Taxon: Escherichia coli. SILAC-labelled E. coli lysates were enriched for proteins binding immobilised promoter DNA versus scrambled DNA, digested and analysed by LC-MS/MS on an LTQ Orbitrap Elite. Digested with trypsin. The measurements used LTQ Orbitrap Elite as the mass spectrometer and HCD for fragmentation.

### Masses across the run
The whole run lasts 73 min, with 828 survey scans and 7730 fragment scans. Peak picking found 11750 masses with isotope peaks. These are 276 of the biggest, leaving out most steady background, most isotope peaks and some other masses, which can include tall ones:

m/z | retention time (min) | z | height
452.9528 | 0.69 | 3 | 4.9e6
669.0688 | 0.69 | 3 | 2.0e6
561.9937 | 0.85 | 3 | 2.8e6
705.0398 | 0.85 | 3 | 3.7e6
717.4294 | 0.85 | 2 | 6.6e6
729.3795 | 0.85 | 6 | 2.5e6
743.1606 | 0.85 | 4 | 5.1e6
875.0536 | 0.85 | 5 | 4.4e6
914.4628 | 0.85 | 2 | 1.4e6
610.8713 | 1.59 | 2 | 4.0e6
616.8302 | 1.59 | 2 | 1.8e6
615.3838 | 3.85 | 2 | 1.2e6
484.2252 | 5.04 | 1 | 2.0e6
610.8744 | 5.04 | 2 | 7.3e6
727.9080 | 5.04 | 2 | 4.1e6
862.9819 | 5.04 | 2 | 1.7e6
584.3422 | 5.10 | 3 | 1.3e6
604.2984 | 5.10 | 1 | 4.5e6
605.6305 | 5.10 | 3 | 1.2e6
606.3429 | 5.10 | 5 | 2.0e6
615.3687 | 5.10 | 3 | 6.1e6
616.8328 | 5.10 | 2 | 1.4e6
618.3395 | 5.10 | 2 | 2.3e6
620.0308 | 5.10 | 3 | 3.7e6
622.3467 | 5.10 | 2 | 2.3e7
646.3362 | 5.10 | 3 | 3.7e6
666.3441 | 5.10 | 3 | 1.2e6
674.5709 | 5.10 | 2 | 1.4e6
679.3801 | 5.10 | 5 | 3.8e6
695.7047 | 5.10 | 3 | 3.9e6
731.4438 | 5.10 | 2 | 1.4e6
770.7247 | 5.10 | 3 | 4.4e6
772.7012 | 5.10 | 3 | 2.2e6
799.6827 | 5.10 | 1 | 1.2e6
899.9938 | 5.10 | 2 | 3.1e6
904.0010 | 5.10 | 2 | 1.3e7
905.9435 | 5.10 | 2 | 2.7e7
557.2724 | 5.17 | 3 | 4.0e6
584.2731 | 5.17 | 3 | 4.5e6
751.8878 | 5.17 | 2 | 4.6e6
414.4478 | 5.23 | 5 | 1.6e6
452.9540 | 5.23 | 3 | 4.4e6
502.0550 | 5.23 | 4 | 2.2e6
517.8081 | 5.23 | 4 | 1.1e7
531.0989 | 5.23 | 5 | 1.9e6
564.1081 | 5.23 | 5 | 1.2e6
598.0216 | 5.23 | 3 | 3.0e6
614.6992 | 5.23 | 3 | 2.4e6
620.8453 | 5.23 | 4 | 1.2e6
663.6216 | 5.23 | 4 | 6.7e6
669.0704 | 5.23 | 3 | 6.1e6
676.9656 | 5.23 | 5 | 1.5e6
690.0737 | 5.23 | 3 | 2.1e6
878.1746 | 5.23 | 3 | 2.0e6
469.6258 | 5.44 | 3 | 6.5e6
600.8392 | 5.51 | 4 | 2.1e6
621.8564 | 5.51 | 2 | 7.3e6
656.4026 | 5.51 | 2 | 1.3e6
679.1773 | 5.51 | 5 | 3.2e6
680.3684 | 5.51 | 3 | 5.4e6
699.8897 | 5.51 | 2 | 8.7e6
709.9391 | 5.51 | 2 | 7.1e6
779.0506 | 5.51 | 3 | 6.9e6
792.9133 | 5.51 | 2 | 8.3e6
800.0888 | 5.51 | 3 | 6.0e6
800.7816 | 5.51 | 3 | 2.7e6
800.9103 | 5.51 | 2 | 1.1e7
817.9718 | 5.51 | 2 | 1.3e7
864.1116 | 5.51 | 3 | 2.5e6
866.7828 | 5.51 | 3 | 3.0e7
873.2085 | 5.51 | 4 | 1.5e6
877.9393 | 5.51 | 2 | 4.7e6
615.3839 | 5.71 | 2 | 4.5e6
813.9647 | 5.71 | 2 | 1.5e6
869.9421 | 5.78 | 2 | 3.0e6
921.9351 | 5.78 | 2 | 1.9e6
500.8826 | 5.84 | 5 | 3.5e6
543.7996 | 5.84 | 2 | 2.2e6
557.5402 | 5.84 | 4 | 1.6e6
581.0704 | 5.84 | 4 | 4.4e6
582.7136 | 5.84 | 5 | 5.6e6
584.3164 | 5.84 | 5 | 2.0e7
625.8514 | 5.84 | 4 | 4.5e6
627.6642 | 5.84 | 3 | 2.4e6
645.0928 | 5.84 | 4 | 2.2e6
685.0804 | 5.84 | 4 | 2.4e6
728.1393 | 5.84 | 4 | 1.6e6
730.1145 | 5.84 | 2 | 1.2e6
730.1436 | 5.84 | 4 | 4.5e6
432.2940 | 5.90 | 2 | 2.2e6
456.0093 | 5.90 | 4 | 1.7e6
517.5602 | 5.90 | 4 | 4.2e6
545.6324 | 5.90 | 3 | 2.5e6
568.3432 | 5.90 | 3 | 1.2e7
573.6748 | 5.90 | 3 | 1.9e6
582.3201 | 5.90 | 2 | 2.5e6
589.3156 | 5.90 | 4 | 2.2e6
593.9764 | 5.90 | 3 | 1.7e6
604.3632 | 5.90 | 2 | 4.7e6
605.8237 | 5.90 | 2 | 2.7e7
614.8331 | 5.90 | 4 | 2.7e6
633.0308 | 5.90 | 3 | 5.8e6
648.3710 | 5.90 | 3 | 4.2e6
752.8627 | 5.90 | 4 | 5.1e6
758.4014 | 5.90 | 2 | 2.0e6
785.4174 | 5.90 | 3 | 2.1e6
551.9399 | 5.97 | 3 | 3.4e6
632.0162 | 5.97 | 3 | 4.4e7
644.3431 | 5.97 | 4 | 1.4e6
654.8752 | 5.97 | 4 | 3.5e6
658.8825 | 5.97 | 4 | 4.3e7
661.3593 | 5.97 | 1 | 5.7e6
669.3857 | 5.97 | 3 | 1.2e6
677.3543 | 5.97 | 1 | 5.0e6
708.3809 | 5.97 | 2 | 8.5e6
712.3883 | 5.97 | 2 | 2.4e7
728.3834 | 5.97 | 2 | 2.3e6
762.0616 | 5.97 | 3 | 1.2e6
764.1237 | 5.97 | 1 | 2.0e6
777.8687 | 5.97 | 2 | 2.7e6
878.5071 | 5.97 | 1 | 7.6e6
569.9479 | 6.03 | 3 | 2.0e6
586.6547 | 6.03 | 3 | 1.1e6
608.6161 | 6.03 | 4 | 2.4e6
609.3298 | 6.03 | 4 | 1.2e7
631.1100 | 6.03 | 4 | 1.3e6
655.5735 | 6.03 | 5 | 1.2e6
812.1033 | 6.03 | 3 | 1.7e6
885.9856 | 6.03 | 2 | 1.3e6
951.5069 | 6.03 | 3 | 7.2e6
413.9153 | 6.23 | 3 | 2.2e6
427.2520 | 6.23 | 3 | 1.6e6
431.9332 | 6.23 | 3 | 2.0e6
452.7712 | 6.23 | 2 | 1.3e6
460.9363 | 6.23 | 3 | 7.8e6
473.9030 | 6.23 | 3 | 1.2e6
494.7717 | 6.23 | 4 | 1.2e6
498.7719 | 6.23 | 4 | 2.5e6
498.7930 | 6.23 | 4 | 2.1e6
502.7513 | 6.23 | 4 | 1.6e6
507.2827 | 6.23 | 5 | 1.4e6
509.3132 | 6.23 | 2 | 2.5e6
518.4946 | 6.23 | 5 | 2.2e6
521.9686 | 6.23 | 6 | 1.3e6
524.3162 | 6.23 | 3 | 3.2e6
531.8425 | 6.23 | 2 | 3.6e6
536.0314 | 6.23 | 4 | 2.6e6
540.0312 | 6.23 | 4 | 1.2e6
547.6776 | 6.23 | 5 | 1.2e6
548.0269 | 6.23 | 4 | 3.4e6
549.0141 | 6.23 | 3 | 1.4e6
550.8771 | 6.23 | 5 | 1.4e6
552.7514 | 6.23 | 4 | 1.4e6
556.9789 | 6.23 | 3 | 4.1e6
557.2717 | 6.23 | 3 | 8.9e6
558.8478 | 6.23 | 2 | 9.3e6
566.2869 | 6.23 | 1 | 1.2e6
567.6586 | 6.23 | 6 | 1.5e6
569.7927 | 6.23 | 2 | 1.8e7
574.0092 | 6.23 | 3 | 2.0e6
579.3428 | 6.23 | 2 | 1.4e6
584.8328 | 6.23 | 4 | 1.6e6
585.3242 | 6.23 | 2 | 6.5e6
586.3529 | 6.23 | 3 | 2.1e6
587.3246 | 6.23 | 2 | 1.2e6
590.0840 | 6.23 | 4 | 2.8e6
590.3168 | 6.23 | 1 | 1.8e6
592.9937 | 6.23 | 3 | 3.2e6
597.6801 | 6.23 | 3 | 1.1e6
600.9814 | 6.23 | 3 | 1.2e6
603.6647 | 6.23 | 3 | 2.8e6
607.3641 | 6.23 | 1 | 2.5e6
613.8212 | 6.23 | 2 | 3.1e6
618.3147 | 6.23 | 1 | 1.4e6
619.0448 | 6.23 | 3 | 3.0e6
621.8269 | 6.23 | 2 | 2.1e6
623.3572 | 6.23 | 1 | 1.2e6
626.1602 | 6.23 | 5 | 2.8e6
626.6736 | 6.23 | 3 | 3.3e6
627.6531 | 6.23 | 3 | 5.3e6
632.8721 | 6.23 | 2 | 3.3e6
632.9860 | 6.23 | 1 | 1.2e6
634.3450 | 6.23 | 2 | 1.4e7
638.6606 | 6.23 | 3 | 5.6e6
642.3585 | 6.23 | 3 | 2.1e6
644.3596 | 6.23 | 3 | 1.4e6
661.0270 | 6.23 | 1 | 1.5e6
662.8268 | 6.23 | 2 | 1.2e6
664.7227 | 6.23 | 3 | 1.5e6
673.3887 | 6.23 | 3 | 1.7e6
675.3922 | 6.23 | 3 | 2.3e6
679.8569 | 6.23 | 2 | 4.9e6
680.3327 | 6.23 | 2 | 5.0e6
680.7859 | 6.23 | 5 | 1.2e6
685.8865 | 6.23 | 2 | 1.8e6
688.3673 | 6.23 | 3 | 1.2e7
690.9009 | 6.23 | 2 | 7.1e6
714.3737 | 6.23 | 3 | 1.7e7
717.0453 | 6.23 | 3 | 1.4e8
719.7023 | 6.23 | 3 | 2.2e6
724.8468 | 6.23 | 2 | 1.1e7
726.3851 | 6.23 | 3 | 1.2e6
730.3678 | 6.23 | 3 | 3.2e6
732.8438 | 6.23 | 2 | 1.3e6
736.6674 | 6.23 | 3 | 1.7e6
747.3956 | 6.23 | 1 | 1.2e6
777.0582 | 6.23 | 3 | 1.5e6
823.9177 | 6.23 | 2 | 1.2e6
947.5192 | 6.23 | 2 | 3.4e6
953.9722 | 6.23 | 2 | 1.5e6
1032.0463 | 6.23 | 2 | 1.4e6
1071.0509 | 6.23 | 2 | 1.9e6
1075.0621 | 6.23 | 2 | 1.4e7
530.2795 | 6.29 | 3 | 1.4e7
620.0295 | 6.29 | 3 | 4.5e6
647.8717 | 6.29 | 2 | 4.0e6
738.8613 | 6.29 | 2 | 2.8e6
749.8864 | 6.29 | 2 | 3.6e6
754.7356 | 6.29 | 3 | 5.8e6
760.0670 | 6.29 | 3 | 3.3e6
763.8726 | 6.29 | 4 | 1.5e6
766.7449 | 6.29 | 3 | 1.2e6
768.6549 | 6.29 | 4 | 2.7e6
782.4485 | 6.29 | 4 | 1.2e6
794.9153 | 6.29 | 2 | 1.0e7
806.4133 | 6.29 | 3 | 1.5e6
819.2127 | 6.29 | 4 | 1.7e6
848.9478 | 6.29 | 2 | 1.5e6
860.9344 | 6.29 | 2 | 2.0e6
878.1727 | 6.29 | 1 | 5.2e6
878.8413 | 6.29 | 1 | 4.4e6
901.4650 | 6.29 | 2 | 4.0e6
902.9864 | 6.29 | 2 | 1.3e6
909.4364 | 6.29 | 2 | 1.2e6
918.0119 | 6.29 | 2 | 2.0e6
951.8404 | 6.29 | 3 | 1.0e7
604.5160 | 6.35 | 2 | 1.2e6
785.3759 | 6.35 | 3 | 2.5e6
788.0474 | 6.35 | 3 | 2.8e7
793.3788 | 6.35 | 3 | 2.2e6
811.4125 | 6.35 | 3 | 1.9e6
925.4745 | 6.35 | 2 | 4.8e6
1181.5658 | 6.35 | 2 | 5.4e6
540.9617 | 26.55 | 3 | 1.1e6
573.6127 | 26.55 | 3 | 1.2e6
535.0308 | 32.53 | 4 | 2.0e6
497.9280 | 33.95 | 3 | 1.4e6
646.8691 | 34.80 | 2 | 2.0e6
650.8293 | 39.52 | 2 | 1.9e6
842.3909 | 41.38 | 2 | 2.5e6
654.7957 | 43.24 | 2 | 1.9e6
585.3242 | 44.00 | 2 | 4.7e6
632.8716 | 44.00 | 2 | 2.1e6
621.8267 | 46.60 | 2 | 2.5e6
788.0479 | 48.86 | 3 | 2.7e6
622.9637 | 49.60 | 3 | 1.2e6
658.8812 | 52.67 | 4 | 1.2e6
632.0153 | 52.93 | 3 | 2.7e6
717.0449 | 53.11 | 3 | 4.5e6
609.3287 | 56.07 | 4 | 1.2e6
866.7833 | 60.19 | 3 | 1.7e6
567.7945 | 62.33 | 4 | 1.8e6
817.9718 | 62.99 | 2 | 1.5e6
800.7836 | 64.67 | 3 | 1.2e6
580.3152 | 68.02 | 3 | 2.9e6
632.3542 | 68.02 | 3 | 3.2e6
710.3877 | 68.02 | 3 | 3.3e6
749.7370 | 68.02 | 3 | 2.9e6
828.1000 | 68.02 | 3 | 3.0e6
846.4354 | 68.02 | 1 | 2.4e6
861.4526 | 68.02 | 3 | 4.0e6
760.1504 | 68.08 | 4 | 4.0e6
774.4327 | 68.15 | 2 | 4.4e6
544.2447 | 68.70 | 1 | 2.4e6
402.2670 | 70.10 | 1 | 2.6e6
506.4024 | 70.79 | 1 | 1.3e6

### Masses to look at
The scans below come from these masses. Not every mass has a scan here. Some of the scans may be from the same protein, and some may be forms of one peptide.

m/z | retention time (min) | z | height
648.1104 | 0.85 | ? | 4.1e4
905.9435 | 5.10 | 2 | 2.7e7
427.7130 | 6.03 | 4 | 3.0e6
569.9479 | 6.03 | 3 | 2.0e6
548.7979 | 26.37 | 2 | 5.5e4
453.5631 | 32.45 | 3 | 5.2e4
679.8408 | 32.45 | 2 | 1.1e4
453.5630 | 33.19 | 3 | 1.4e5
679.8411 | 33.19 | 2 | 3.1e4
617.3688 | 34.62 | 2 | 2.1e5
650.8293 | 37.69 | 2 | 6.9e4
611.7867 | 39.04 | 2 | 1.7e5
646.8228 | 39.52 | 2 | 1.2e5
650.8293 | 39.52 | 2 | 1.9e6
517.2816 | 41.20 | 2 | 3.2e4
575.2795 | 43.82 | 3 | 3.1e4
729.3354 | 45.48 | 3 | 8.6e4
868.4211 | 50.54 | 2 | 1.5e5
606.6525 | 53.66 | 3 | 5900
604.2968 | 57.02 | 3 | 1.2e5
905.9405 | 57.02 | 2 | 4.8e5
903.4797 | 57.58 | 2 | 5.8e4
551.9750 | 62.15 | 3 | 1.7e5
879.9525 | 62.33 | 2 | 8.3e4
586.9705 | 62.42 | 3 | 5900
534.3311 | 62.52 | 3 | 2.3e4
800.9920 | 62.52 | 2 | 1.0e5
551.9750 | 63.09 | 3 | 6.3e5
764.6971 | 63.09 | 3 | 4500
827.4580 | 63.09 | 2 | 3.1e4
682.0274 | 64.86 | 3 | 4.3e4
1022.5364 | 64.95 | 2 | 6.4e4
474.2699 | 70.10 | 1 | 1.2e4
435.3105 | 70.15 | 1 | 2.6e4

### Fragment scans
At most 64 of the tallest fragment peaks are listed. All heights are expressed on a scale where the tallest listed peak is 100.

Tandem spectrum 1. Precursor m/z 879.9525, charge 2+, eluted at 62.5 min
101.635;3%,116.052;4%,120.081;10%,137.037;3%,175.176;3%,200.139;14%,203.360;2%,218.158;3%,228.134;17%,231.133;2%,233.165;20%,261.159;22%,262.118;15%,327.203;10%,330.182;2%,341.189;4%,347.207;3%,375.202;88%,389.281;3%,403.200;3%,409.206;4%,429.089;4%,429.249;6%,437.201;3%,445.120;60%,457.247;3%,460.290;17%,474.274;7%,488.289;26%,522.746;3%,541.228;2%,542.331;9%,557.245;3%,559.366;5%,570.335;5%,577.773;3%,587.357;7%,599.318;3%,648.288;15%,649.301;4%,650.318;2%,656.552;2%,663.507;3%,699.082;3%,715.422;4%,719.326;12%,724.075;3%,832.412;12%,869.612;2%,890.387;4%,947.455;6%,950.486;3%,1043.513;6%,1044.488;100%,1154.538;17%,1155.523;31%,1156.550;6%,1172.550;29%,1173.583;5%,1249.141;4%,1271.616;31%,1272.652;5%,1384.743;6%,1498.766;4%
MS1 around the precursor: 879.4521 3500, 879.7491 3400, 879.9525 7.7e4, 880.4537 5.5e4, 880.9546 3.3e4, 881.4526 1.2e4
Assignment: LFNLVQPDIAC(+57.02)FGEK(+8.01)
Confidence: 99%
Lower-ranked matches: n/a
From: Pantothenate synthetase (panC, Q8X930)
Peak assignments:
y3: 341.19
y5: 648.29
y6: 719.33
y7: 832.41
y9: 1044.49
y9++: 522.75
y10: 1172.55
y11: 1271.62
y13: 1498.77
b2: 261.16
b3: 375.20
b4: 488.29
b5: 587.36
b6: 715.42
y10-H2O: 1154.54
y10-NH3: 1155.52
y10-H2O++: 577.77
b5-NH3: 570.34
a2: 233.17
a3: 347.21
a4: 460.29
internal NL-CO: 200.14
internal NL: 228.13
internal FN: 262.12
internal NLV: 327.20
internal FNLV: 474.27
immonium F: 120.08

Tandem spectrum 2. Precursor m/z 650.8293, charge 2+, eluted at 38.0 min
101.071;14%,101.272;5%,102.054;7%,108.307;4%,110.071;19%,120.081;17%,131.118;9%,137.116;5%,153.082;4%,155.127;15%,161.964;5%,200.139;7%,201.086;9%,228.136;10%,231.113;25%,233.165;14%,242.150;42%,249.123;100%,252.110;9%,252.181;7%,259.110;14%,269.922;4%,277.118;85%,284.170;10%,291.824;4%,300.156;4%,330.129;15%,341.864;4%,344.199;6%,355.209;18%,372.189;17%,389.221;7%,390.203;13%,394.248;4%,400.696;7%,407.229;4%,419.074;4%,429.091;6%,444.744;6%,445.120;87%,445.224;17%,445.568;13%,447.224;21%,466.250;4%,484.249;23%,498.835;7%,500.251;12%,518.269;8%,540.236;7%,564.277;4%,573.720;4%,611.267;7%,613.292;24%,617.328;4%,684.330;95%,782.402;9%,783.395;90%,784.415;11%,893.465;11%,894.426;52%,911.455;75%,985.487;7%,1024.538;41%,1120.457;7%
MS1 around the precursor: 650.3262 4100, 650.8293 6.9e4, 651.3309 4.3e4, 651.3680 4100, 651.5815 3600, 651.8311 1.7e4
Assignment: EFIQVAEEAEK(+8.01)
Confidence: 99%
Lower-ranked matches: n/a
From: Phosphoserine aminotransferase (serC, P23721)
Peak assignments:
y1: 155.13
y2: 284.17
y3: 355.21
y4: 484.25
y5: 613.29
y6: 684.33
y7: 783.40
y8: 911.46
y9: 1024.54
b2: 277.12
b3: 390.20
b5: 617.33
y1-H2O: 137.12
y8-NH3: 894.43
y8-H2O++: 447.22
b2-H2O: 259.11
b3-H2O: 372.19
b4-H2O: 500.25
a1: 102.05
a2: 249.12
internal QV-CO: 200.14
internal AE: 201.09
internal QV: 228.14
internal IQ: 242.15
internal VAE: 300.16
internal AEE: 330.13
internal FIQ: 389.22
immonium Q: 101.07
immonium F: 120.08

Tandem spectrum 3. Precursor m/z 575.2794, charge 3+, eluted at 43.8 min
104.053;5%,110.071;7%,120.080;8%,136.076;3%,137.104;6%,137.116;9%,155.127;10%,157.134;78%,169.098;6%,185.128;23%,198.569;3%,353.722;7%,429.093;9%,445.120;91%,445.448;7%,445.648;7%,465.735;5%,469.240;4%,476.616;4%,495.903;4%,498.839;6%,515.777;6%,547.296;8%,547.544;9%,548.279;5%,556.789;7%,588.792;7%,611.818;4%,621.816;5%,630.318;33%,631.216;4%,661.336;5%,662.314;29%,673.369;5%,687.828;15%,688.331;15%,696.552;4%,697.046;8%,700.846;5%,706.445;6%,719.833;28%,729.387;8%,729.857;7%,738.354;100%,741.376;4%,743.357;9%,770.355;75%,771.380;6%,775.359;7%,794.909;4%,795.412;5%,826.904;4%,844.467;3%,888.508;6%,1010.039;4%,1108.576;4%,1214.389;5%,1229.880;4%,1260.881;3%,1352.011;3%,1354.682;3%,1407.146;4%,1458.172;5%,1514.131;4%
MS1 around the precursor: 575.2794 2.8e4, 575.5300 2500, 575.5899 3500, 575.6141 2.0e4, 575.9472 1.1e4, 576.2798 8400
Assignment: ALTDFM(+15.99)VEFERRHG
Confidence: 90%
Lower-ranked matches: n/a
From: Phosphoserine aminotransferase (serC, P23721)
Peak assignments:
y7++: 465.74
y9++: 588.79
y10++: 662.31
y11++: 719.83
y12++: 770.36
y13++: 826.90
b2: 185.13
b5: 548.28
y9-CH4SO++: 556.79
y10-CH4SO++: 630.32
y12-CH4SO++: 738.35
a2: 157.13
immonium M: 104.05
immonium H: 110.07
immonium F: 120.08

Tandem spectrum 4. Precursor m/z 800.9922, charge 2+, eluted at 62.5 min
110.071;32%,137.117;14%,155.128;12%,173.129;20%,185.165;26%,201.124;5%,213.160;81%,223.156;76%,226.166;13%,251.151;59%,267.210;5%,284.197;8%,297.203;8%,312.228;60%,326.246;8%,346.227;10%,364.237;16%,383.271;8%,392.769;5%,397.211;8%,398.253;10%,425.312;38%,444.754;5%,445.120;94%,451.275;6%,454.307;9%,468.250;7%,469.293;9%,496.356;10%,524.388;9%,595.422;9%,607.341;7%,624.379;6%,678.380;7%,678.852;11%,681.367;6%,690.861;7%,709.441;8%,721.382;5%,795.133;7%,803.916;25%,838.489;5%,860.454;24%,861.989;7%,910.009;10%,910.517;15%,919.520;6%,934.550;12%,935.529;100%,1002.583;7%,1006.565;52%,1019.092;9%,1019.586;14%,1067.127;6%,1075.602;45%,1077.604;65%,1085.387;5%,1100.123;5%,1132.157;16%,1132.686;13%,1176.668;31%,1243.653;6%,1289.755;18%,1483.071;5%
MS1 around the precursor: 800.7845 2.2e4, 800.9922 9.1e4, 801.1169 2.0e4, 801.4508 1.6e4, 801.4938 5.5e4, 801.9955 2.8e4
Assignment: VLVLVAAPEGIAALEK(+8.01)
Confidence: 99%
Lower-ranked matches: n/a
From: Uracil phosphoribosyltransferase (upp, P0A8F2)
Peak assignments:
y1: 155.13
y7: 709.44
y9: 935.53
y10: 1006.57
y11: 1077.60
y12: 1176.67
y13: 1289.76
b2: 213.16
b3: 312.23
b4: 425.31
b5: 524.39
b6: 595.42
y1-H2O: 137.12
a2: 185.17
internal LVA: 284.20
internal LVL: 326.25
internal PEGI: 397.21

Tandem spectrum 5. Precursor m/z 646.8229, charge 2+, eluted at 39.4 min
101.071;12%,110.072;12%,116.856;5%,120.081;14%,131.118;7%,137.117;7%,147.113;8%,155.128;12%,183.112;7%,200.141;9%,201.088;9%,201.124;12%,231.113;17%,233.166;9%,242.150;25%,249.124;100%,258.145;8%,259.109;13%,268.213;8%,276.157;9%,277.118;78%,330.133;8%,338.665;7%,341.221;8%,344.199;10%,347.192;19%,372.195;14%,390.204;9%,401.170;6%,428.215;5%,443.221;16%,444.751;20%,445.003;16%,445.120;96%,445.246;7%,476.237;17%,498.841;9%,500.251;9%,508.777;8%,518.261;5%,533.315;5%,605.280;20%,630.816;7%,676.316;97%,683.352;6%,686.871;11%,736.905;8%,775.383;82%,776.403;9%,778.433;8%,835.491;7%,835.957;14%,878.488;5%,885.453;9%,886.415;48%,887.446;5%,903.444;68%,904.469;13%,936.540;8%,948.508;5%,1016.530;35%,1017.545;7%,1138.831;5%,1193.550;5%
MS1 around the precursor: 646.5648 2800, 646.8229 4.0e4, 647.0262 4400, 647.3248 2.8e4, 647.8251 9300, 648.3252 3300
Compared with scan 2, this peptide measures about 8.01 Da lighter. The peaks in common include that scan's b2 and b3. Moved by the same mass: that scan's y1 to 147.11, y2 to 276.16, y3 to 347.19, y4 to 476.24, y5 to 605.28.
Assignment: EFIQVAEEAEK
Confidence: 99%
Lower-ranked matches: n/a
From: Phosphoserine aminotransferase (serC, P23721)
Peak assignments:
y1: 147.11
y2: 276.16
y3: 347.19
y4: 476.24
y5: 605.28
y6: 676.32
y6++: 338.67
y7: 775.38
y8: 903.44
y9: 1016.53
b2: 277.12
b3: 390.20
b4: 518.26
y2-H2O: 258.15
y8-NH3: 886.42
y8-H2O++: 443.22
b2-H2O: 259.11
b3-H2O: 372.20
b4-H2O: 500.25
a2: 249.12
internal AE: 201.09
internal IQ: 242.15
internal AEE: 330.13
internal IQV: 341.22
internal AEEA: 401.17
internal QVAE: 428.22
immonium Q: 101.07
immonium F: 120.08

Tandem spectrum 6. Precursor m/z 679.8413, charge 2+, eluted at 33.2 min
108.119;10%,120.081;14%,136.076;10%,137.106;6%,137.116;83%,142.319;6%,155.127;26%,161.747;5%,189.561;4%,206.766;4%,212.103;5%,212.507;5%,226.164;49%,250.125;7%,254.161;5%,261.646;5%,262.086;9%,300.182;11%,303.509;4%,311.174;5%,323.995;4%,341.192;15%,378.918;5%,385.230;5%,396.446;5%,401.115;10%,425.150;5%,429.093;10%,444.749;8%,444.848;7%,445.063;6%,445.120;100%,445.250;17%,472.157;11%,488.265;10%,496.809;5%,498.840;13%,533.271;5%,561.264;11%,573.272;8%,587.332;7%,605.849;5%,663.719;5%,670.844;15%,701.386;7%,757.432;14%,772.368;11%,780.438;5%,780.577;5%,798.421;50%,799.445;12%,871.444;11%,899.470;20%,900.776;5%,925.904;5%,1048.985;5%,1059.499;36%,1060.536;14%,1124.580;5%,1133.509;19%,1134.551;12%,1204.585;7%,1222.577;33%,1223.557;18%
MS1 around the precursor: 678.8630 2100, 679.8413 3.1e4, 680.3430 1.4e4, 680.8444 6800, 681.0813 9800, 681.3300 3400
Assignment: K(+8.01)YC(+57.02)TPNVFDAK(+8.01)
Confidence: 99%
Lower-ranked matches: n/a
From: Phosphoserine aminotransferase (serC, P23721)
Peak assignments:
y1: 155.13
y2: 226.16
y3: 341.19
y4: 488.27
y5: 587.33
y7: 798.42
y8: 899.47
y9: 1059.50
y10: 1222.58
b2: 300.18
b4: 561.26
b6: 772.37
b9: 1133.51
y1-H2O: 137.12
parent-H2O++: 670.84
internal PNV: 311.17
internal YC(+57.02)T: 425.15
internal PNVFD: 573.27
immonium F: 120.08
immonium Y: 136.08

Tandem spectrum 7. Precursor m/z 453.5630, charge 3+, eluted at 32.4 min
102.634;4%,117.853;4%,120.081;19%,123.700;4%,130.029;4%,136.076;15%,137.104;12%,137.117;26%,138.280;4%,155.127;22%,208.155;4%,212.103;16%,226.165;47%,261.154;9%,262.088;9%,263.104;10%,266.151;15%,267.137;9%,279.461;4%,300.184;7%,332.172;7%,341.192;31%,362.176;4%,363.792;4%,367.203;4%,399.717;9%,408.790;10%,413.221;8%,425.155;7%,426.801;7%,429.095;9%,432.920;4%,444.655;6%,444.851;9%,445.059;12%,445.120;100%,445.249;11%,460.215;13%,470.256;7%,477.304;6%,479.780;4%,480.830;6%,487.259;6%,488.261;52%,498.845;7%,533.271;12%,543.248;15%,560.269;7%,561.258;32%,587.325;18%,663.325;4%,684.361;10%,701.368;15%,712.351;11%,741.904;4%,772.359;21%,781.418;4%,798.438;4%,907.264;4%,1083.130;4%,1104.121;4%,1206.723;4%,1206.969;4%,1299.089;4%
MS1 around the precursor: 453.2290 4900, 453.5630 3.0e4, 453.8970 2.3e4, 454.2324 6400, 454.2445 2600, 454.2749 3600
Same neutral mass as scan 6, at another charge. Shared peaks include that scan's b4, b6, y1, y2, y3, y4, y5 and y7.
Assignment: K(+8.01)YC(+57.02)TPNVFDAK(+8.01)
Confidence: 99%
Lower-ranked matches: n/a
From: Phosphoserine aminotransferase (serC, P23721)
Peak assignments:
y1: 155.13
y2: 226.17
y3: 341.19
y4: 488.26
y5: 587.33
y6: 701.37
y7: 798.44
y7++: 399.72
b2: 300.18
b3: 460.22
b4: 561.26
b6: 772.36
y1-H2O: 137.12
y2-H2O: 208.16
y4-H2O: 470.26
b4-H2O: 543.25
internal PN: 212.10
internal C(+57.02)T: 262.09
internal FD: 263.10
immonium F: 120.08
immonium Y: 136.08

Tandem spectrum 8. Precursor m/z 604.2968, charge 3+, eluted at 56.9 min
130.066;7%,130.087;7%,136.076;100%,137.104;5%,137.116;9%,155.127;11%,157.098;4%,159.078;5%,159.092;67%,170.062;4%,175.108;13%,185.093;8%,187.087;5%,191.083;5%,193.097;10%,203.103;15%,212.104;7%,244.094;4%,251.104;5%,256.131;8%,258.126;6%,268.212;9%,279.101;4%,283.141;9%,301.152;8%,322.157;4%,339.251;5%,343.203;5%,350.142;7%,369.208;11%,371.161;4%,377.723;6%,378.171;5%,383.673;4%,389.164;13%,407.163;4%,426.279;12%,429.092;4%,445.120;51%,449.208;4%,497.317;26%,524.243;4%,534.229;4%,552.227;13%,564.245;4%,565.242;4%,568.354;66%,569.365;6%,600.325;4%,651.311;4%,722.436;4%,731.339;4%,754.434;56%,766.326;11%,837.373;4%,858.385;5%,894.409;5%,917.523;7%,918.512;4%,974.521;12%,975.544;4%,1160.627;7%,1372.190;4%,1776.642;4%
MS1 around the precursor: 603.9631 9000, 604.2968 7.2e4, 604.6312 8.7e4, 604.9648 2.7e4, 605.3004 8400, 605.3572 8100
Assignment: TTADYVDAGYWAASAIK(+8.01)
Confidence: 99%
Lower-ranked matches: n/a
From: Phosphoserine aminotransferase (serC, P23721)
Peak assignments:
y1: 155.13
y2: 268.21
y3: 339.25
y4: 426.28
y5: 497.32
y6: 568.35
y7: 754.43
y7++: 377.72
y9: 974.52
b2: 203.10
b4: 389.16
b5: 552.23
b6: 651.31
b7: 766.33
b8: 837.37
y1-H2O: 137.12
y7-NH3++: 369.21
b2-H2O: 185.09
b3-H2O: 256.13
b4-H2O: 371.16
b5-H2O: 534.23
a2: 175.11
internal AS: 159.08
internal DAG: 244.09
internal WA: 258.13
internal AASA: 301.15
immonium Y: 136.08
immonium W: 159.09

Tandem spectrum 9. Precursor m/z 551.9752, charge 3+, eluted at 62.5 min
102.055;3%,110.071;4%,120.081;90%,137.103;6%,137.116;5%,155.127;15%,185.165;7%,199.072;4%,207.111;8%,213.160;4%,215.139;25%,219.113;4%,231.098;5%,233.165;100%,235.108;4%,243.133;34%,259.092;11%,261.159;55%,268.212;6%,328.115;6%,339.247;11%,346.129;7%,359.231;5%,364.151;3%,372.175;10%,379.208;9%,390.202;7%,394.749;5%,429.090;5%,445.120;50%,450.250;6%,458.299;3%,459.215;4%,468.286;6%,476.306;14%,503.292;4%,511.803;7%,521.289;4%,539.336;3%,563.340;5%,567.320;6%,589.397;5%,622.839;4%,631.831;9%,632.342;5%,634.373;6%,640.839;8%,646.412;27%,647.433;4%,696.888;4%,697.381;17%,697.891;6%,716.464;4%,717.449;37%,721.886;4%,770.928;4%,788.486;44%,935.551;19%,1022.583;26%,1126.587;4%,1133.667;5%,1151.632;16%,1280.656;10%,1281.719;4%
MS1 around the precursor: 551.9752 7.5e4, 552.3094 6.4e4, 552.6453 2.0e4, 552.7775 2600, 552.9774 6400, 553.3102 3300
Assignment: LFLEESFAAGLHALK(+8.01)
Confidence: 99%
Lower-ranked matches: n/a
From: Phosphoserine aminotransferase (serC, P23721)
Peak assignments:
y1: 155.13
y2: 268.21
y3: 339.25
y4: 476.31
y5: 589.40
y6: 646.41
y7: 717.45
y7++: 359.23
y8: 788.49
y8++: 394.75
y9: 935.55
y9++: 468.29
y10: 1022.58
y10++: 511.80
y11: 1151.63
y12: 1280.66
y12++: 640.84
y13++: 697.38
y14++: 770.93
b2: 261.16
b4: 503.29
y1-H2O: 137.12
y4-H2O: 458.30
y11-H2O++: 567.32
y12-H2O++: 631.83
a2: 233.17
internal SF-CO: 207.11
internal LE-CO: 215.14
internal FA: 219.11
internal EE-CO: 231.10
internal SF: 235.11
internal LE: 243.13
internal EE: 259.09
internal ESF: 364.15
internal LEE: 372.18
internal AGLH: 379.21
internal FLE: 390.20
immonium E: 102.06
immonium H: 110.07
immonium F: 120.08

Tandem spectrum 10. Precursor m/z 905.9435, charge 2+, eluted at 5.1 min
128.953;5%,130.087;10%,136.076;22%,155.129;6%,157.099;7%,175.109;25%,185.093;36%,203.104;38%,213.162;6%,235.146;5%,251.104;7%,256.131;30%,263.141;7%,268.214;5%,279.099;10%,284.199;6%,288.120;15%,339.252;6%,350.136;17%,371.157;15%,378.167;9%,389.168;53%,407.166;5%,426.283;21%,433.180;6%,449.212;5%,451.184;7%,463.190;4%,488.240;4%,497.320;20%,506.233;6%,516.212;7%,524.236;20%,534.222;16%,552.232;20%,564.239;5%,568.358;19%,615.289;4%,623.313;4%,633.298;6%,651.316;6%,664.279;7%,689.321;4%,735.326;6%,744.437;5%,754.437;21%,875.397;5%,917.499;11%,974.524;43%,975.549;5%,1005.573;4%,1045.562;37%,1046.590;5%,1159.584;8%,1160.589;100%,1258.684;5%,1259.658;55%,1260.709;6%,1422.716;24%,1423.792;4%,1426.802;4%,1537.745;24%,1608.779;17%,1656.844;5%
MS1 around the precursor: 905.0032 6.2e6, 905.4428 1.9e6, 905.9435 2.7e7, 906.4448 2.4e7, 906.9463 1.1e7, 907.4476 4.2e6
The same neutral mass as scan 8, in a different charge state, but 52 min earlier. Shared peaks include that scan's y1, y2, y3, y4, y5, y6, y7 and y9.
Assignment: TTADYVDAGYWAASAIK(+8.01)
Confidence: 99%
Lower-ranked matches: n/a
From: Phosphoserine aminotransferase (serC, P23721)
Peak assignments:
y1: 155.13
y2: 268.21
y3: 339.25
y4: 426.28
y5: 497.32
y6: 568.36
y7: 754.44
y8: 917.50
y9: 974.52
y10: 1045.56
y11: 1160.59
y12: 1259.66
y13: 1422.72
y14: 1537.75
y15: 1608.78
b2: 203.10
b4: 389.17
b5: 552.23
b2-H2O: 185.09
b3-H2O: 256.13
b4-H2O: 371.16
b5-H2O: 534.22
b6-H2O: 633.30
a2: 175.11
a5: 524.24
internal YV-CO: 235.15
internal DY-CO: 251.10
internal YV: 263.14
internal DY: 279.10
internal TAD: 288.12
internal ADY: 350.14
internal DYV: 378.17
internal TADY: 451.18
immonium Y: 136.08

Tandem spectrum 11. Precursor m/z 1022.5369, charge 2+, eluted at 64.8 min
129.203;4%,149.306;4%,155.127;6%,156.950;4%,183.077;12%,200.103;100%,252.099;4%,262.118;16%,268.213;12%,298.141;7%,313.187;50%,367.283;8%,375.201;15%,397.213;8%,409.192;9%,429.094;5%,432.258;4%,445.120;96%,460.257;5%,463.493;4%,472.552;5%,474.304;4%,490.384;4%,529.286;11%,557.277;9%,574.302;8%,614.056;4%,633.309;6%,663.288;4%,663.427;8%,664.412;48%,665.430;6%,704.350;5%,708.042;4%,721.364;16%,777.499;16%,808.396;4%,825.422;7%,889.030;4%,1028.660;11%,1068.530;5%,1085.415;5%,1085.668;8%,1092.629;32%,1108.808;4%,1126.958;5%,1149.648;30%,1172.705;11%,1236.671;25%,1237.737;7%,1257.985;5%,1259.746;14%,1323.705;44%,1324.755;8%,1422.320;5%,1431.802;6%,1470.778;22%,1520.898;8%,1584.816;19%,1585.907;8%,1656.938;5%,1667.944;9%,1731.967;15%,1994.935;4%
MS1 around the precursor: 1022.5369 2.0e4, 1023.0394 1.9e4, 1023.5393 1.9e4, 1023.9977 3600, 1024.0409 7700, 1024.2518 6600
Assignment: AQIFNFSSGPAM(+15.99)LPAEVLK(+8.01)
Confidence: 99%
Lower-ranked matches: n/a
From: Phosphoserine aminotransferase (serC, P23721)
Peak assignments:
y1: 155.13
y2: 268.21
y3: 367.28
y6: 664.41
y7: 777.50
y10: 1092.63
y11: 1149.65
y12: 1236.67
y13: 1323.71
y14: 1470.78
y15: 1584.82
b2: 200.10
b3: 313.19
b4: 460.26
b5: 574.30
b6: 721.36
b7: 808.40
b2-NH3: 183.08
b5-NH3: 557.28
b6-NH3: 704.35
a4: 432.26
internal FN: 262.12
internal PAE: 298.14
internal IFN: 375.20

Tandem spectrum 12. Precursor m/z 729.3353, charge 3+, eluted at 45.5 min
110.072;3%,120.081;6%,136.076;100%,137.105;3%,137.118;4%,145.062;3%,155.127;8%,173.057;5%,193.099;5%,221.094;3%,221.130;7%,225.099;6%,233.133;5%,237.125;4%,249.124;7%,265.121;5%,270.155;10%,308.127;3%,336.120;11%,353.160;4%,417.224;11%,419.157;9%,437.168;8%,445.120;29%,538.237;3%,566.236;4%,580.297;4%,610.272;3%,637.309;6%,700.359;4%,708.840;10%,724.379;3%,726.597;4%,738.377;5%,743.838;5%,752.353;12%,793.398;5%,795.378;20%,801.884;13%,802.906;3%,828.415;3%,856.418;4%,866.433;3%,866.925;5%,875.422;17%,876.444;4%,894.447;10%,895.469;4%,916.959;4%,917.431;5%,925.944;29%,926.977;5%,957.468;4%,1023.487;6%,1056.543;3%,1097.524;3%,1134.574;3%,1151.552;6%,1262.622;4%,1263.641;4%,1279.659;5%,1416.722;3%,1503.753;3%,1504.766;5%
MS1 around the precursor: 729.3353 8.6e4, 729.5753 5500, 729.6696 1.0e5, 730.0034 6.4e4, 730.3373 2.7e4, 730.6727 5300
Assignment: DGYTFVSHQQEVGTGYFDK(+8.01)
Confidence: 99%
Lower-ranked matches: n/a
From: Isocitrate lyase (aceA, P0A9G6)
Peak assignments:
y1: 155.13
y2: 270.16
y3: 417.22
y5: 637.31
y7: 795.38
y8: 894.45
y9: 1023.49
y10: 1151.55
y12++: 708.84
y13++: 752.35
y14++: 801.88
y15++: 875.42
y16++: 925.94
b2: 173.06
b3: 336.12
b4: 437.17
y1-H2O: 137.12
y8-H2O: 876.44
y13-NH3++: 743.84
y16-NH3++: 917.43
b4-H2O: 419.16
a2: 145.06
a3: 308.13
internal GY-CO: 193.10
internal GY: 221.09
internal TF-CO: 221.13
internal SH: 225.10
internal YT-CO: 237.13
internal TF: 249.12
internal YT: 265.12
internal SHQ: 353.16
immonium H: 110.07
immonium F: 120.08
immonium Y: 136.08

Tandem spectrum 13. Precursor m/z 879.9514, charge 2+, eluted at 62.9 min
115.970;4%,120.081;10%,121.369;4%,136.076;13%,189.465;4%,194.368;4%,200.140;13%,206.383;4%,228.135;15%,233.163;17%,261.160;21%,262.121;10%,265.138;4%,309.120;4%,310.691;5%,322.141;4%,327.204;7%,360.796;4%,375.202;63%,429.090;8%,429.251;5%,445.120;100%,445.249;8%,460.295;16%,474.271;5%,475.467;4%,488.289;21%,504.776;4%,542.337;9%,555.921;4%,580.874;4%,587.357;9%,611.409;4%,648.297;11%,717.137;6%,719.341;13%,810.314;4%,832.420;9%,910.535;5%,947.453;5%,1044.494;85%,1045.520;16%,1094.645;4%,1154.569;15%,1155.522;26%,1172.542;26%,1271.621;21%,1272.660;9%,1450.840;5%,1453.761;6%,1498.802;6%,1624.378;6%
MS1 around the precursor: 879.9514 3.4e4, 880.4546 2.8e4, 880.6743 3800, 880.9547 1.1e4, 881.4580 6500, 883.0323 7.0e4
The same precursor as scan 1 and at about the same time. Shared peaks include scan 1's b3, b4, b5, y5, y6, y7, y9 and y10.
Assignment: LFNLVQPDIAC(+57.02)FGEK(+8.01)
Confidence: 99%
Lower-ranked matches: n/a
From: Pantothenate synthetase (panC, Q8X930)
Peak assignments:
y5: 648.30
y6: 719.34
y7: 832.42
y8: 947.45
y9: 1044.49
y10: 1172.54
b2: 261.16
b3: 375.20
b4: 488.29
b5: 587.36
b11: 1271.62
y10-NH3: 1155.52
a2: 233.16
a4: 460.30
internal NL-CO: 200.14
internal NL: 228.14
internal FN: 262.12
internal NLV: 327.20
internal FNLV: 474.27
immonium F: 120.08

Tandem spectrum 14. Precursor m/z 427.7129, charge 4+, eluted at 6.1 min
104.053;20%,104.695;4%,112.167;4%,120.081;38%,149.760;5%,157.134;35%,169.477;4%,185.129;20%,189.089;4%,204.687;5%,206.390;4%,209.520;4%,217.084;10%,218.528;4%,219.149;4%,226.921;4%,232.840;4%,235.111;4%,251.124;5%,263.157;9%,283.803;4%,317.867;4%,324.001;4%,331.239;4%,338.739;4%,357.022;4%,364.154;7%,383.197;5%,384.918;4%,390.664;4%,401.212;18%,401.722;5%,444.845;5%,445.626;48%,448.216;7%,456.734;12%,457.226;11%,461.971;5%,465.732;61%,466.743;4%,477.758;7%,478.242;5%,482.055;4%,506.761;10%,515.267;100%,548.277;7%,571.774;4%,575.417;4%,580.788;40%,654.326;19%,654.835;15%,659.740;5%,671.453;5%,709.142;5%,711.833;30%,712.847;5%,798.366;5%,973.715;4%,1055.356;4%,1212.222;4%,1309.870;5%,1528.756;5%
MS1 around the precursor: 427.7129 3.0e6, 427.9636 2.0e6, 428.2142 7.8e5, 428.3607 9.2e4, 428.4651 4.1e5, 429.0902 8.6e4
Against scan 3, the neutral mass is about 15.99 Da lighter. Recurring here: that scan's b2, b5 and y7++. Shifted by that mass, divided by the ion's charge: scan 3's y9++ to 580.79, y10++ to 654.33, y11++ to 711.83.
Assignment: ALTDFMVEFERRHG
Confidence: 98%
Lower-ranked matches: n/a
From: Phosphoserine aminotransferase (serC, P23721)
Peak assignments:
y4++: 263.16
y6++: 401.21
y7++: 465.73
y8++: 515.27
y9++: 580.79
y10++: 654.33
y11++: 711.83
b2: 185.13
b5: 548.28
y7-H2O++: 456.73
y7-NH3++: 457.23
y8-NH3++: 506.76
y9-H2O++: 571.77
b4-H2O: 383.20
a2: 157.13
internal TD-CO: 189.09
internal TD: 217.08
internal TDF: 364.15
immonium M: 104.05
immonium F: 120.08

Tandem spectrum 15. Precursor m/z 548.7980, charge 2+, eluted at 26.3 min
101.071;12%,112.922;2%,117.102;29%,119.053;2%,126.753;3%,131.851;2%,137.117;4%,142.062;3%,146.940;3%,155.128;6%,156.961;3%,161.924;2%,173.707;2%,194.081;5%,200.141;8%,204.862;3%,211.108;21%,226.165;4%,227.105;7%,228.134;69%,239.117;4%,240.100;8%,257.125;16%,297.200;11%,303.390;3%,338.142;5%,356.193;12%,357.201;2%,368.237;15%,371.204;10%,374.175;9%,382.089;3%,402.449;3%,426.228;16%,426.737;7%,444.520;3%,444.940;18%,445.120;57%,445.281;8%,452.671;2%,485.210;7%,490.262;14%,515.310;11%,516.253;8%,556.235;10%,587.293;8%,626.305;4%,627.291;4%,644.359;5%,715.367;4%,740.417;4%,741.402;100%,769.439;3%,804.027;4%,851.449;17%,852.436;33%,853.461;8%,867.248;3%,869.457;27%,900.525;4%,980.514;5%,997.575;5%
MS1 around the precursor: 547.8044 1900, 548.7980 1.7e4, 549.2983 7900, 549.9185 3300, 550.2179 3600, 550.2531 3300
Assignment: VQQPEFAAAK(+8.01)
Confidence: 99%
Lower-ranked matches: n/a
From: Isocitrate lyase (aceA, P0A9G6)
Peak assignments:
y1: 155.13
y2: 226.17
y3: 297.20
y4: 368.24
y5: 515.31
y6: 644.36
y7: 741.40
y7++: 371.20
y8: 869.46
b2: 228.13
b3: 356.19
y1-H2O: 137.12
y8-H2O: 851.45
y8-NH3: 852.44
y8-H2O++: 426.23
y9-H2O++: 490.26
b2-NH3: 211.11
a2: 200.14
internal PE: 227.11
internal QQ: 257.13
immonium Q: 101.07

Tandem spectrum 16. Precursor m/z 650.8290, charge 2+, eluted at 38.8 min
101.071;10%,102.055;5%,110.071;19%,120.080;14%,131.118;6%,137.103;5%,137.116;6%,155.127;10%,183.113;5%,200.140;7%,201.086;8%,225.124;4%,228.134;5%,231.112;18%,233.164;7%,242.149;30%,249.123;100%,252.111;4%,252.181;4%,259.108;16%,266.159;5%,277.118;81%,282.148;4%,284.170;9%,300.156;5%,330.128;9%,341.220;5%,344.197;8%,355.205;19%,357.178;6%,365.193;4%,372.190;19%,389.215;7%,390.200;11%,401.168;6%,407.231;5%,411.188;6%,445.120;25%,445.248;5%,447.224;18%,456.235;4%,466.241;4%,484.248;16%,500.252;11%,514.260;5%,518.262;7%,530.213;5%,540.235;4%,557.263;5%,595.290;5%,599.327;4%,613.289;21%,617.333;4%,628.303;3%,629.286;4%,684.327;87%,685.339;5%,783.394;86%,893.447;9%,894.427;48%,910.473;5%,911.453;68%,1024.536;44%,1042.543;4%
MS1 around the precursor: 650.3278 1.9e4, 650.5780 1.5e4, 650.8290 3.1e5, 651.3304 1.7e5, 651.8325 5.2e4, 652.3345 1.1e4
Same precursor as scan 2. Shared peaks include that scan's y2, y3, y4, y5, y6, y7, y8 and y9.
Assignment: EFIQVAEEAEK(+8.01)
Confidence: 99%
Lower-ranked matches: n/a
From: Phosphoserine aminotransferase (serC, P23721)
Peak assignments:
y1: 155.13
y2: 284.17
y3: 355.21
y4: 484.25
y5: 613.29
y6: 684.33
y7: 783.39
y8: 911.45
y8++: 456.24
y9: 1024.54
b2: 277.12
b3: 390.20
b4: 518.26
b5: 617.33
y1-H2O: 137.12
y2-H2O: 266.16
y4-H2O: 466.24
y8-H2O: 893.45
y8-NH3: 894.43
y8-H2O++: 447.22
b2-H2O: 259.11
b3-H2O: 372.19
b4-H2O: 500.25
a1: 102.06
a2: 249.12
internal QV-CO: 200.14
internal AE: 201.09
internal QV: 228.13
internal IQ: 242.15
internal VAE: 300.16
internal AEE: 330.13
internal IQV: 341.22
internal FIQ: 389.22
internal AEEA: 401.17
immonium Q: 101.07
immonium F: 120.08

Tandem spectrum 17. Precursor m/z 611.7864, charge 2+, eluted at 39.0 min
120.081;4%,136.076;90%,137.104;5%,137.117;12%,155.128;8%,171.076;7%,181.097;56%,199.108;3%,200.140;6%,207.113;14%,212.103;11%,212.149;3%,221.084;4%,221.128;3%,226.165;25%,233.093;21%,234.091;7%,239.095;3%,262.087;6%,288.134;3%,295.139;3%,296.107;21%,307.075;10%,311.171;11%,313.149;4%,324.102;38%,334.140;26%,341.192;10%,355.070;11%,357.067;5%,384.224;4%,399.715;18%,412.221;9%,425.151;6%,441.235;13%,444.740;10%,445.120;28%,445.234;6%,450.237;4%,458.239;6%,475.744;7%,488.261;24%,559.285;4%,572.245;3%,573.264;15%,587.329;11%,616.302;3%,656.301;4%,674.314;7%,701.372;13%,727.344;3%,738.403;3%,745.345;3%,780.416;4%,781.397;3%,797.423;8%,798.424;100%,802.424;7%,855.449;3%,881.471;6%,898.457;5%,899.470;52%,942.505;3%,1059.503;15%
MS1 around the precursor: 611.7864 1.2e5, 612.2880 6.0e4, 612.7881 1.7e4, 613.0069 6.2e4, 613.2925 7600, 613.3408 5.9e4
Against scan 7, the neutral mass is about 136.11 Da lighter. Recurring here: scan 7's y1, y2, y3, y4, y5, y6, y7 and y7++. Shifted by that mass: that scan's b3 to 324.10 (b2 here), b4 to 425.15 (b3 here).
Assignment: YC(+57.02)TPNVFDAK(+8.01)
Confidence: 99%
Lower-ranked matches: n/a
From: Phosphoserine aminotransferase (serC, P23721)
Peak assignments:
y1: 155.13
y2: 226.17
y3: 341.19
y4: 488.26
y5: 587.33
y6: 701.37
y7: 798.42
y7++: 399.72
y8: 899.47
y8++: 450.24
y9: 1059.50
b2: 324.10
b3: 425.15
y1-H2O: 137.12
y7-H2O: 780.42
y7-NH3: 781.40
y8-H2O: 881.47
y8-H2O++: 441.24
a2: 296.11
internal TP-H2O: 181.10
internal TP: 199.11
internal PN: 212.10
internal C(+57.02)T-CO: 234.09
internal C(+57.02)T: 262.09
internal TPN-H2O: 295.14
internal PNV: 311.17
internal TPN: 313.15
internal FDA: 334.14
internal TPNV: 412.22
internal PNVF: 458.24
internal PNVFD: 573.26
immonium F: 120.08
immonium Y: 136.08

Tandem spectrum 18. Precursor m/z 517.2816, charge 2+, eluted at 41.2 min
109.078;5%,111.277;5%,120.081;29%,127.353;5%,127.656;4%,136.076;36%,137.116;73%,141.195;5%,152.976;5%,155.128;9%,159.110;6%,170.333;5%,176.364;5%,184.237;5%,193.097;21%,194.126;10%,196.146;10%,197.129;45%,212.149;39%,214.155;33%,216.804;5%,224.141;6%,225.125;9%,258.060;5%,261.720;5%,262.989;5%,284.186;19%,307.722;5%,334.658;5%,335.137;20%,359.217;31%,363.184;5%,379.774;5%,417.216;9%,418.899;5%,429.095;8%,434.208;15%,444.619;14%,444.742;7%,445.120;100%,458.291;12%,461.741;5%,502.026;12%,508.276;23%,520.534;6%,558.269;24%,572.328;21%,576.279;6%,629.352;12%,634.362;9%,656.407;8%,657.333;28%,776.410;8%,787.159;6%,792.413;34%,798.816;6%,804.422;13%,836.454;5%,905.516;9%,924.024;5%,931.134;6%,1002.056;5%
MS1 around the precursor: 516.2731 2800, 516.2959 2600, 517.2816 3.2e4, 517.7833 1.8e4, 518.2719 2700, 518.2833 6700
Assignment: QLGYNVFK(+8.01)G
Confidence: 99%
Lower-ranked matches: n/a
From: Glutaminase 1 (glsA1, Q8XD23)
Peak assignments:
y2: 212.15
y3: 359.22
y4: 458.29
y5: 572.33
y7: 792.41
b5: 576.28
y8-NH3++: 444.74
b2-H2O: 224.14
b2-NH3: 225.13
b5-H2O: 558.27
b6-H2O: 657.33
a2: 214.16
parent-H2O++: 508.28
internal GYN: 335.14
immonium F: 120.08
immonium Y: 136.08

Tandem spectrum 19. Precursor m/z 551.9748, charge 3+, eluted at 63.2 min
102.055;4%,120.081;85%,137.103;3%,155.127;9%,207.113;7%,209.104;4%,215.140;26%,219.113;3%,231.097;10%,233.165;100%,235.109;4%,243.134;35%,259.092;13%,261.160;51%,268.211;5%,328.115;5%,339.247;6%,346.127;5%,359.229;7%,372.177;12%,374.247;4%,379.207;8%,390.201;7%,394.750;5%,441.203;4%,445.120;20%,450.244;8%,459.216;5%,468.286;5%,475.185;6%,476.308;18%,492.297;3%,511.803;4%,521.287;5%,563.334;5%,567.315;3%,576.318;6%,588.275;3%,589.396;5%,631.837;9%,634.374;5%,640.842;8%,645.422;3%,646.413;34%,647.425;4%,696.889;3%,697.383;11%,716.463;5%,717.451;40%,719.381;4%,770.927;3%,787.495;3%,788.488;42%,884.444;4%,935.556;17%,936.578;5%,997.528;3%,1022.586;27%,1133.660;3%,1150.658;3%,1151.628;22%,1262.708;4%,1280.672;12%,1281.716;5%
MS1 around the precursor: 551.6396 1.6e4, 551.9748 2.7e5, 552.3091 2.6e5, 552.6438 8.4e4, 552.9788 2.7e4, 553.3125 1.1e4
The same precursor as scan 9. The peaks in common include scan 9's y9, y9++, y10, y10++, y11, y12, y12++ and y13++.
Assignment: LFLEESFAAGLHALK(+8.01)
Confidence: 99%
Lower-ranked matches: n/a
From: Phosphoserine aminotransferase (serC, P23721)
Peak assignments:
y1: 155.13
y2: 268.21
y3: 339.25
y4: 476.31
y5: 589.40
y6: 646.41
y7: 717.45
y7++: 359.23
y8: 788.49
y8++: 394.75
y9: 935.56
y9++: 468.29
y10: 1022.59
y10++: 511.80
y11: 1151.63
y11++: 576.32
y12: 1280.67
y12++: 640.84
y13++: 697.38
b2: 261.16
b3: 374.25
y11-H2O++: 567.32
y12-H2O++: 631.84
a2: 233.17
internal SF-CO: 207.11
internal HA: 209.10
internal LE-CO: 215.14
internal FA: 219.11
internal EE-CO: 231.10
internal SF: 235.11
internal LE: 243.13
internal EE: 259.09
internal EES-H2O: 328.12
internal EES: 346.13
internal LEE: 372.18
internal AGLH: 379.21
internal FLE: 390.20
immonium E: 102.06
immonium F: 120.08

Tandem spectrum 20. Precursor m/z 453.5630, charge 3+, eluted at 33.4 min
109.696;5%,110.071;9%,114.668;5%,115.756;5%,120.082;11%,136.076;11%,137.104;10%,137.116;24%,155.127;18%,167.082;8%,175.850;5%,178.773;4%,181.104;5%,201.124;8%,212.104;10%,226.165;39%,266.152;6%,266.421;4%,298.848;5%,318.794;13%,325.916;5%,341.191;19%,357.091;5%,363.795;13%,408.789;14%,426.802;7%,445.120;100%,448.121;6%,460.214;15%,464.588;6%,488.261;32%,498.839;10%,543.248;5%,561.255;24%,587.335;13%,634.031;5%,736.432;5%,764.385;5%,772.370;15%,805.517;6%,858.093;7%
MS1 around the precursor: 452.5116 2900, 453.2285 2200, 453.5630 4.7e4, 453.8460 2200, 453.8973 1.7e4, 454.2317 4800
Same precursor as scan 7. Shared peaks include that scan's b3, b4, y1, y2, y3, y4 and y5.
Assignment: K(+8.01)YC(+57.02)TPNVFDAK(+8.01)
Confidence: 99%
Lower-ranked matches: n/a
From: Phosphoserine aminotransferase (serC, P23721)
Peak assignments:
y1: 155.13
y2: 226.17
y3: 341.19
y4: 488.26
y5: 587.34
b3: 460.21
b4: 561.26
y1-H2O: 137.12
b4-H2O: 543.25
immonium F: 120.08
immonium Y: 136.08

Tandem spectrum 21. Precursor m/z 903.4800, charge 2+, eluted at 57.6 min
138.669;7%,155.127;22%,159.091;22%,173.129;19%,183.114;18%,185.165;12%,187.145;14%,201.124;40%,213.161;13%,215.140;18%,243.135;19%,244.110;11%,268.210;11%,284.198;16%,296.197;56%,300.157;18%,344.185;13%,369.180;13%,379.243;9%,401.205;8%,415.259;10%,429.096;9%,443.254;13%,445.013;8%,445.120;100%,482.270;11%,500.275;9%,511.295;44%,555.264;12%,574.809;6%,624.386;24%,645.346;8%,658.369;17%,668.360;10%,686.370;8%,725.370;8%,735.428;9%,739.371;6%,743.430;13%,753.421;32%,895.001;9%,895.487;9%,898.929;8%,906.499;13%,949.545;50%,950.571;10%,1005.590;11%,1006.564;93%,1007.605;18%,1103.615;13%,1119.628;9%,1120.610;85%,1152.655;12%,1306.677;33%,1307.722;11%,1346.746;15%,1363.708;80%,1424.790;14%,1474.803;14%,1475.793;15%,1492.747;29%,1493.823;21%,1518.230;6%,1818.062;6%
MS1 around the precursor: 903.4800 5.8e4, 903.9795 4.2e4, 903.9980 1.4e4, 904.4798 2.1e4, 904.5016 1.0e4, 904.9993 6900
Assignment: VTIEGWNGPVEIDQIK(+8.01)
Confidence: 99%
Lower-ranked matches: n/a
From: Uracil phosphoribosyltransferase (upp, P0A8F2)
Peak assignments:
y1: 155.13
y2: 268.21
y4: 511.30
y5: 624.39
y6: 753.42
y8: 949.55
y9: 1006.56
y10: 1120.61
y11: 1306.68
y12: 1363.71
y13: 1492.75
b2: 201.12
b4: 443.25
b5: 500.28
y3-NH3: 379.24
b2-H2O: 183.11
b3-H2O: 296.20
a2: 173.13
internal TI-CO: 187.15
internal TI: 215.14
internal IE: 243.14
internal GW: 244.11
internal IEG: 300.16
internal TIEG: 401.21
immonium W: 159.09

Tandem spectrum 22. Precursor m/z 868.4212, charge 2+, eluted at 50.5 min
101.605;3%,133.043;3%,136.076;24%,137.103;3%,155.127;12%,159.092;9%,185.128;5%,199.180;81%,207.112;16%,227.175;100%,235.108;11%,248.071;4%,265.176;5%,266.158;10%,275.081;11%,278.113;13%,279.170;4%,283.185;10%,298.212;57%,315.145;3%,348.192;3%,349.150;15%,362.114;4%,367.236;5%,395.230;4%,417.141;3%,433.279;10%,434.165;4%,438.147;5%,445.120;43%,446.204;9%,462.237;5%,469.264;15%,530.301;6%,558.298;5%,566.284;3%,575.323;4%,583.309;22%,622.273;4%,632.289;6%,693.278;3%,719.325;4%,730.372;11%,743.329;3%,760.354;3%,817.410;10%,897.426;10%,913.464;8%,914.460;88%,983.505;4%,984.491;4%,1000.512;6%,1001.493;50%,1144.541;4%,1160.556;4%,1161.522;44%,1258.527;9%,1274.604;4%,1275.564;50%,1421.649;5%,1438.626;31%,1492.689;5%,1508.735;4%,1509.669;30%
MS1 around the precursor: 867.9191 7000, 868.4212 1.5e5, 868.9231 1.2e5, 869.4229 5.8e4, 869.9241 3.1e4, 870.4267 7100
Assignment: LLAYNC(+57.02)SPSFNWQK(+8.01)
Confidence: 99%
Lower-ranked matches: n/a
From: Isocitrate lyase (aceA, P0A9G6)
Peak assignments:
y1: 155.13
y2: 283.19
y3: 469.26
y4: 583.31
y5: 730.37
y6: 817.41
y7: 914.46
y8: 1001.49
y9: 1161.52
y10: 1275.56
y11: 1438.63
y12: 1509.67
b2: 227.18
b3: 298.21
b5: 575.32
y2-H2O: 265.18
y2-NH3: 266.16
y4-NH3: 566.28
y7-NH3: 897.43
y10-NH3: 1258.53
a2: 199.18
internal LA: 185.13
internal AY-CO: 207.11
internal AY: 235.11
internal C(+57.02)S: 248.07
internal NC(+57.02): 275.08
internal YN: 278.11
internal WQ: 315.15
internal LAY: 348.19
internal AYN: 349.15
internal NC(+57.02)S: 362.11
internal PSFN: 446.20
internal LAYN: 462.24
immonium C(cam): 133.04
immonium Y: 136.08
immonium W: 159.09

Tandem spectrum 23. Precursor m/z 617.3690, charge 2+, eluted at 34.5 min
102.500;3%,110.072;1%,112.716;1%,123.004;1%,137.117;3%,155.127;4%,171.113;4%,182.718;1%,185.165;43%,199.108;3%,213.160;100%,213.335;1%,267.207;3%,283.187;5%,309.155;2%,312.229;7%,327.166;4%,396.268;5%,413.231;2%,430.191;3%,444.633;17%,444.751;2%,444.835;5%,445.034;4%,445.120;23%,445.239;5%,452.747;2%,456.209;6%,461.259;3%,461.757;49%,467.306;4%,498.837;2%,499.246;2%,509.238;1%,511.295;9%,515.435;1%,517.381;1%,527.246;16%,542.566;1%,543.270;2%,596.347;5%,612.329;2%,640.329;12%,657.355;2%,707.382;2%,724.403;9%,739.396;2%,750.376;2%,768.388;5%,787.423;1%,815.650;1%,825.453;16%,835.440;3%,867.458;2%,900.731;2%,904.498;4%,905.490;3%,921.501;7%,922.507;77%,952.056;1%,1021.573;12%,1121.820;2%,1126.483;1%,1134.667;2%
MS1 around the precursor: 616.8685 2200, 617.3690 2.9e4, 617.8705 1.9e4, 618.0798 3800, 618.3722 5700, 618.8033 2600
Assignment: VLVPTQEAIQK(+8.01)
Confidence: 99%
Lower-ranked matches: n/a
From: Isocitrate lyase (aceA, P0A9G6)
Peak assignments:
y1: 155.13
y2: 283.19
y3: 396.27
y4: 467.31
y5: 596.35
y6: 724.40
y7: 825.45
y7++: 413.23
y8: 922.51
y8++: 461.76
y9: 1021.57
y9++: 511.30
y10: 1134.67
b2: 213.16
b3: 312.23
y1-H2O: 137.12
y6-NH3: 707.38
y8-H2O: 904.50
y8-NH3: 905.49
y8-H2O++: 452.75
a2: 185.17
internal PT-CO: 171.11
internal PT: 199.11
internal PTQ-H2O: 309.16
internal PTQ: 327.17
internal TQEA: 430.19
internal PTQE: 456.21
internal PTQEA: 527.25
internal PTQEAI: 640.33

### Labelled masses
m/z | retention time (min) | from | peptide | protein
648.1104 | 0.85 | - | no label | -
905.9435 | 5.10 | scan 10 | TTADYVDAGYWAASAIK(+8.01) | serC
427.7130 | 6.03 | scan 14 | ALTDFMVEFERRHG | serC
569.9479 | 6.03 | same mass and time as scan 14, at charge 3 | ALTDFMVEFERRHG | serC
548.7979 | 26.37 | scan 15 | VQQPEFAAAK(+8.01) | aceA
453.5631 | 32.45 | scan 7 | K(+8.01)YC(+57.02)TPNVFDAK(+8.01) | serC
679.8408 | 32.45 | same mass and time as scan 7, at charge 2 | K(+8.01)YC(+57.02)TPNVFDAK(+8.01) | serC
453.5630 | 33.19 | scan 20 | K(+8.01)YC(+57.02)TPNVFDAK(+8.01) | serC
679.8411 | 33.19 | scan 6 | K(+8.01)YC(+57.02)TPNVFDAK(+8.01) | serC
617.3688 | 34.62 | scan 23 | VLVPTQEAIQK(+8.01) | aceA
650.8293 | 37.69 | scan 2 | EFIQVAEEAEK(+8.01) | serC
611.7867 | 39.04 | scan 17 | YC(+57.02)TPNVFDAK(+8.01) | serC
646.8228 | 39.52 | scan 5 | EFIQVAEEAEK | serC
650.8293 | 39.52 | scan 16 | EFIQVAEEAEK(+8.01) | serC
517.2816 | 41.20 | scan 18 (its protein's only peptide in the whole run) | QLGYNVFK(+8.01)G | glsA1 (rests on one peptide)
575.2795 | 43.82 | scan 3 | ALTDFM(+15.99)VEFERRHG | serC
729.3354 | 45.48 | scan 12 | DGYTFVSHQQEVGTGYFDK(+8.01) | aceA
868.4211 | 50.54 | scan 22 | LLAYNC(+57.02)SPSFNWQK(+8.01) | aceA
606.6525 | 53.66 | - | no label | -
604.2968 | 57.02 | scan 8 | TTADYVDAGYWAASAIK(+8.01) | serC
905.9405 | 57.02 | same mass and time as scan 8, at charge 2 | TTADYVDAGYWAASAIK(+8.01) | serC
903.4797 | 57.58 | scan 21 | VTIEGWNGPVEIDQIK(+8.01) | upp
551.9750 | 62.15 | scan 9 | LFLEESFAAGLHALK(+8.01) | serC
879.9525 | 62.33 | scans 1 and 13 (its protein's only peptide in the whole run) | LFNLVQPDIAC(+57.02)FGEK(+8.01) | panC (rests on one peptide)
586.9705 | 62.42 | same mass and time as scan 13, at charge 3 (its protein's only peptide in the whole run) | LFNLVQPDIAC(+57.02)FGEK(+8.01) | panC (rests on one peptide)
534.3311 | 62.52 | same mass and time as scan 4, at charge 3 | VLVLVAAPEGIAALEK(+8.01) | upp
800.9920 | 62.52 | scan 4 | VLVLVAAPEGIAALEK(+8.01) | upp
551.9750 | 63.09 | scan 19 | LFLEESFAAGLHALK(+8.01) | serC
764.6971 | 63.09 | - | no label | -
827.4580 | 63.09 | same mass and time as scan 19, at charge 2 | LFLEESFAAGLHALK(+8.01) | serC
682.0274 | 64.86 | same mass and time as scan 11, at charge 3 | AQIFNFSSGPAM(+15.99)LPAEVLK(+8.01) | serC
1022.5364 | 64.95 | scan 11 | AQIFNFSSGPAM(+15.99)LPAEVLK(+8.01) | serC
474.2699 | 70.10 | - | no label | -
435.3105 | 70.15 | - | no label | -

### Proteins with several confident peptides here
- Scans 2, 3, 5, 6, 7, 8, 9, 10, 11, 14, 16, 17, 19 and 20: 7 peptides of Phosphoserine aminotransferase (serC, P23721). These scans cover residues 2-20, 45-55, 92-108, 112-122, 312-326 and 349-362 of its 362 residues.
- Scans 4 and 21: 2 peptides of Uracil phosphoribosyltransferase (upp, P0A8F2). These scans cover residues 52-67 and 156-171 of its 208 residues.
- Scans 12, 15, 22 and 23: 4 peptides of Isocitrate lyase (aceA, P0A9G6). These scans cover residues 202-212, 313-326 and 382-410 of its 434 residues.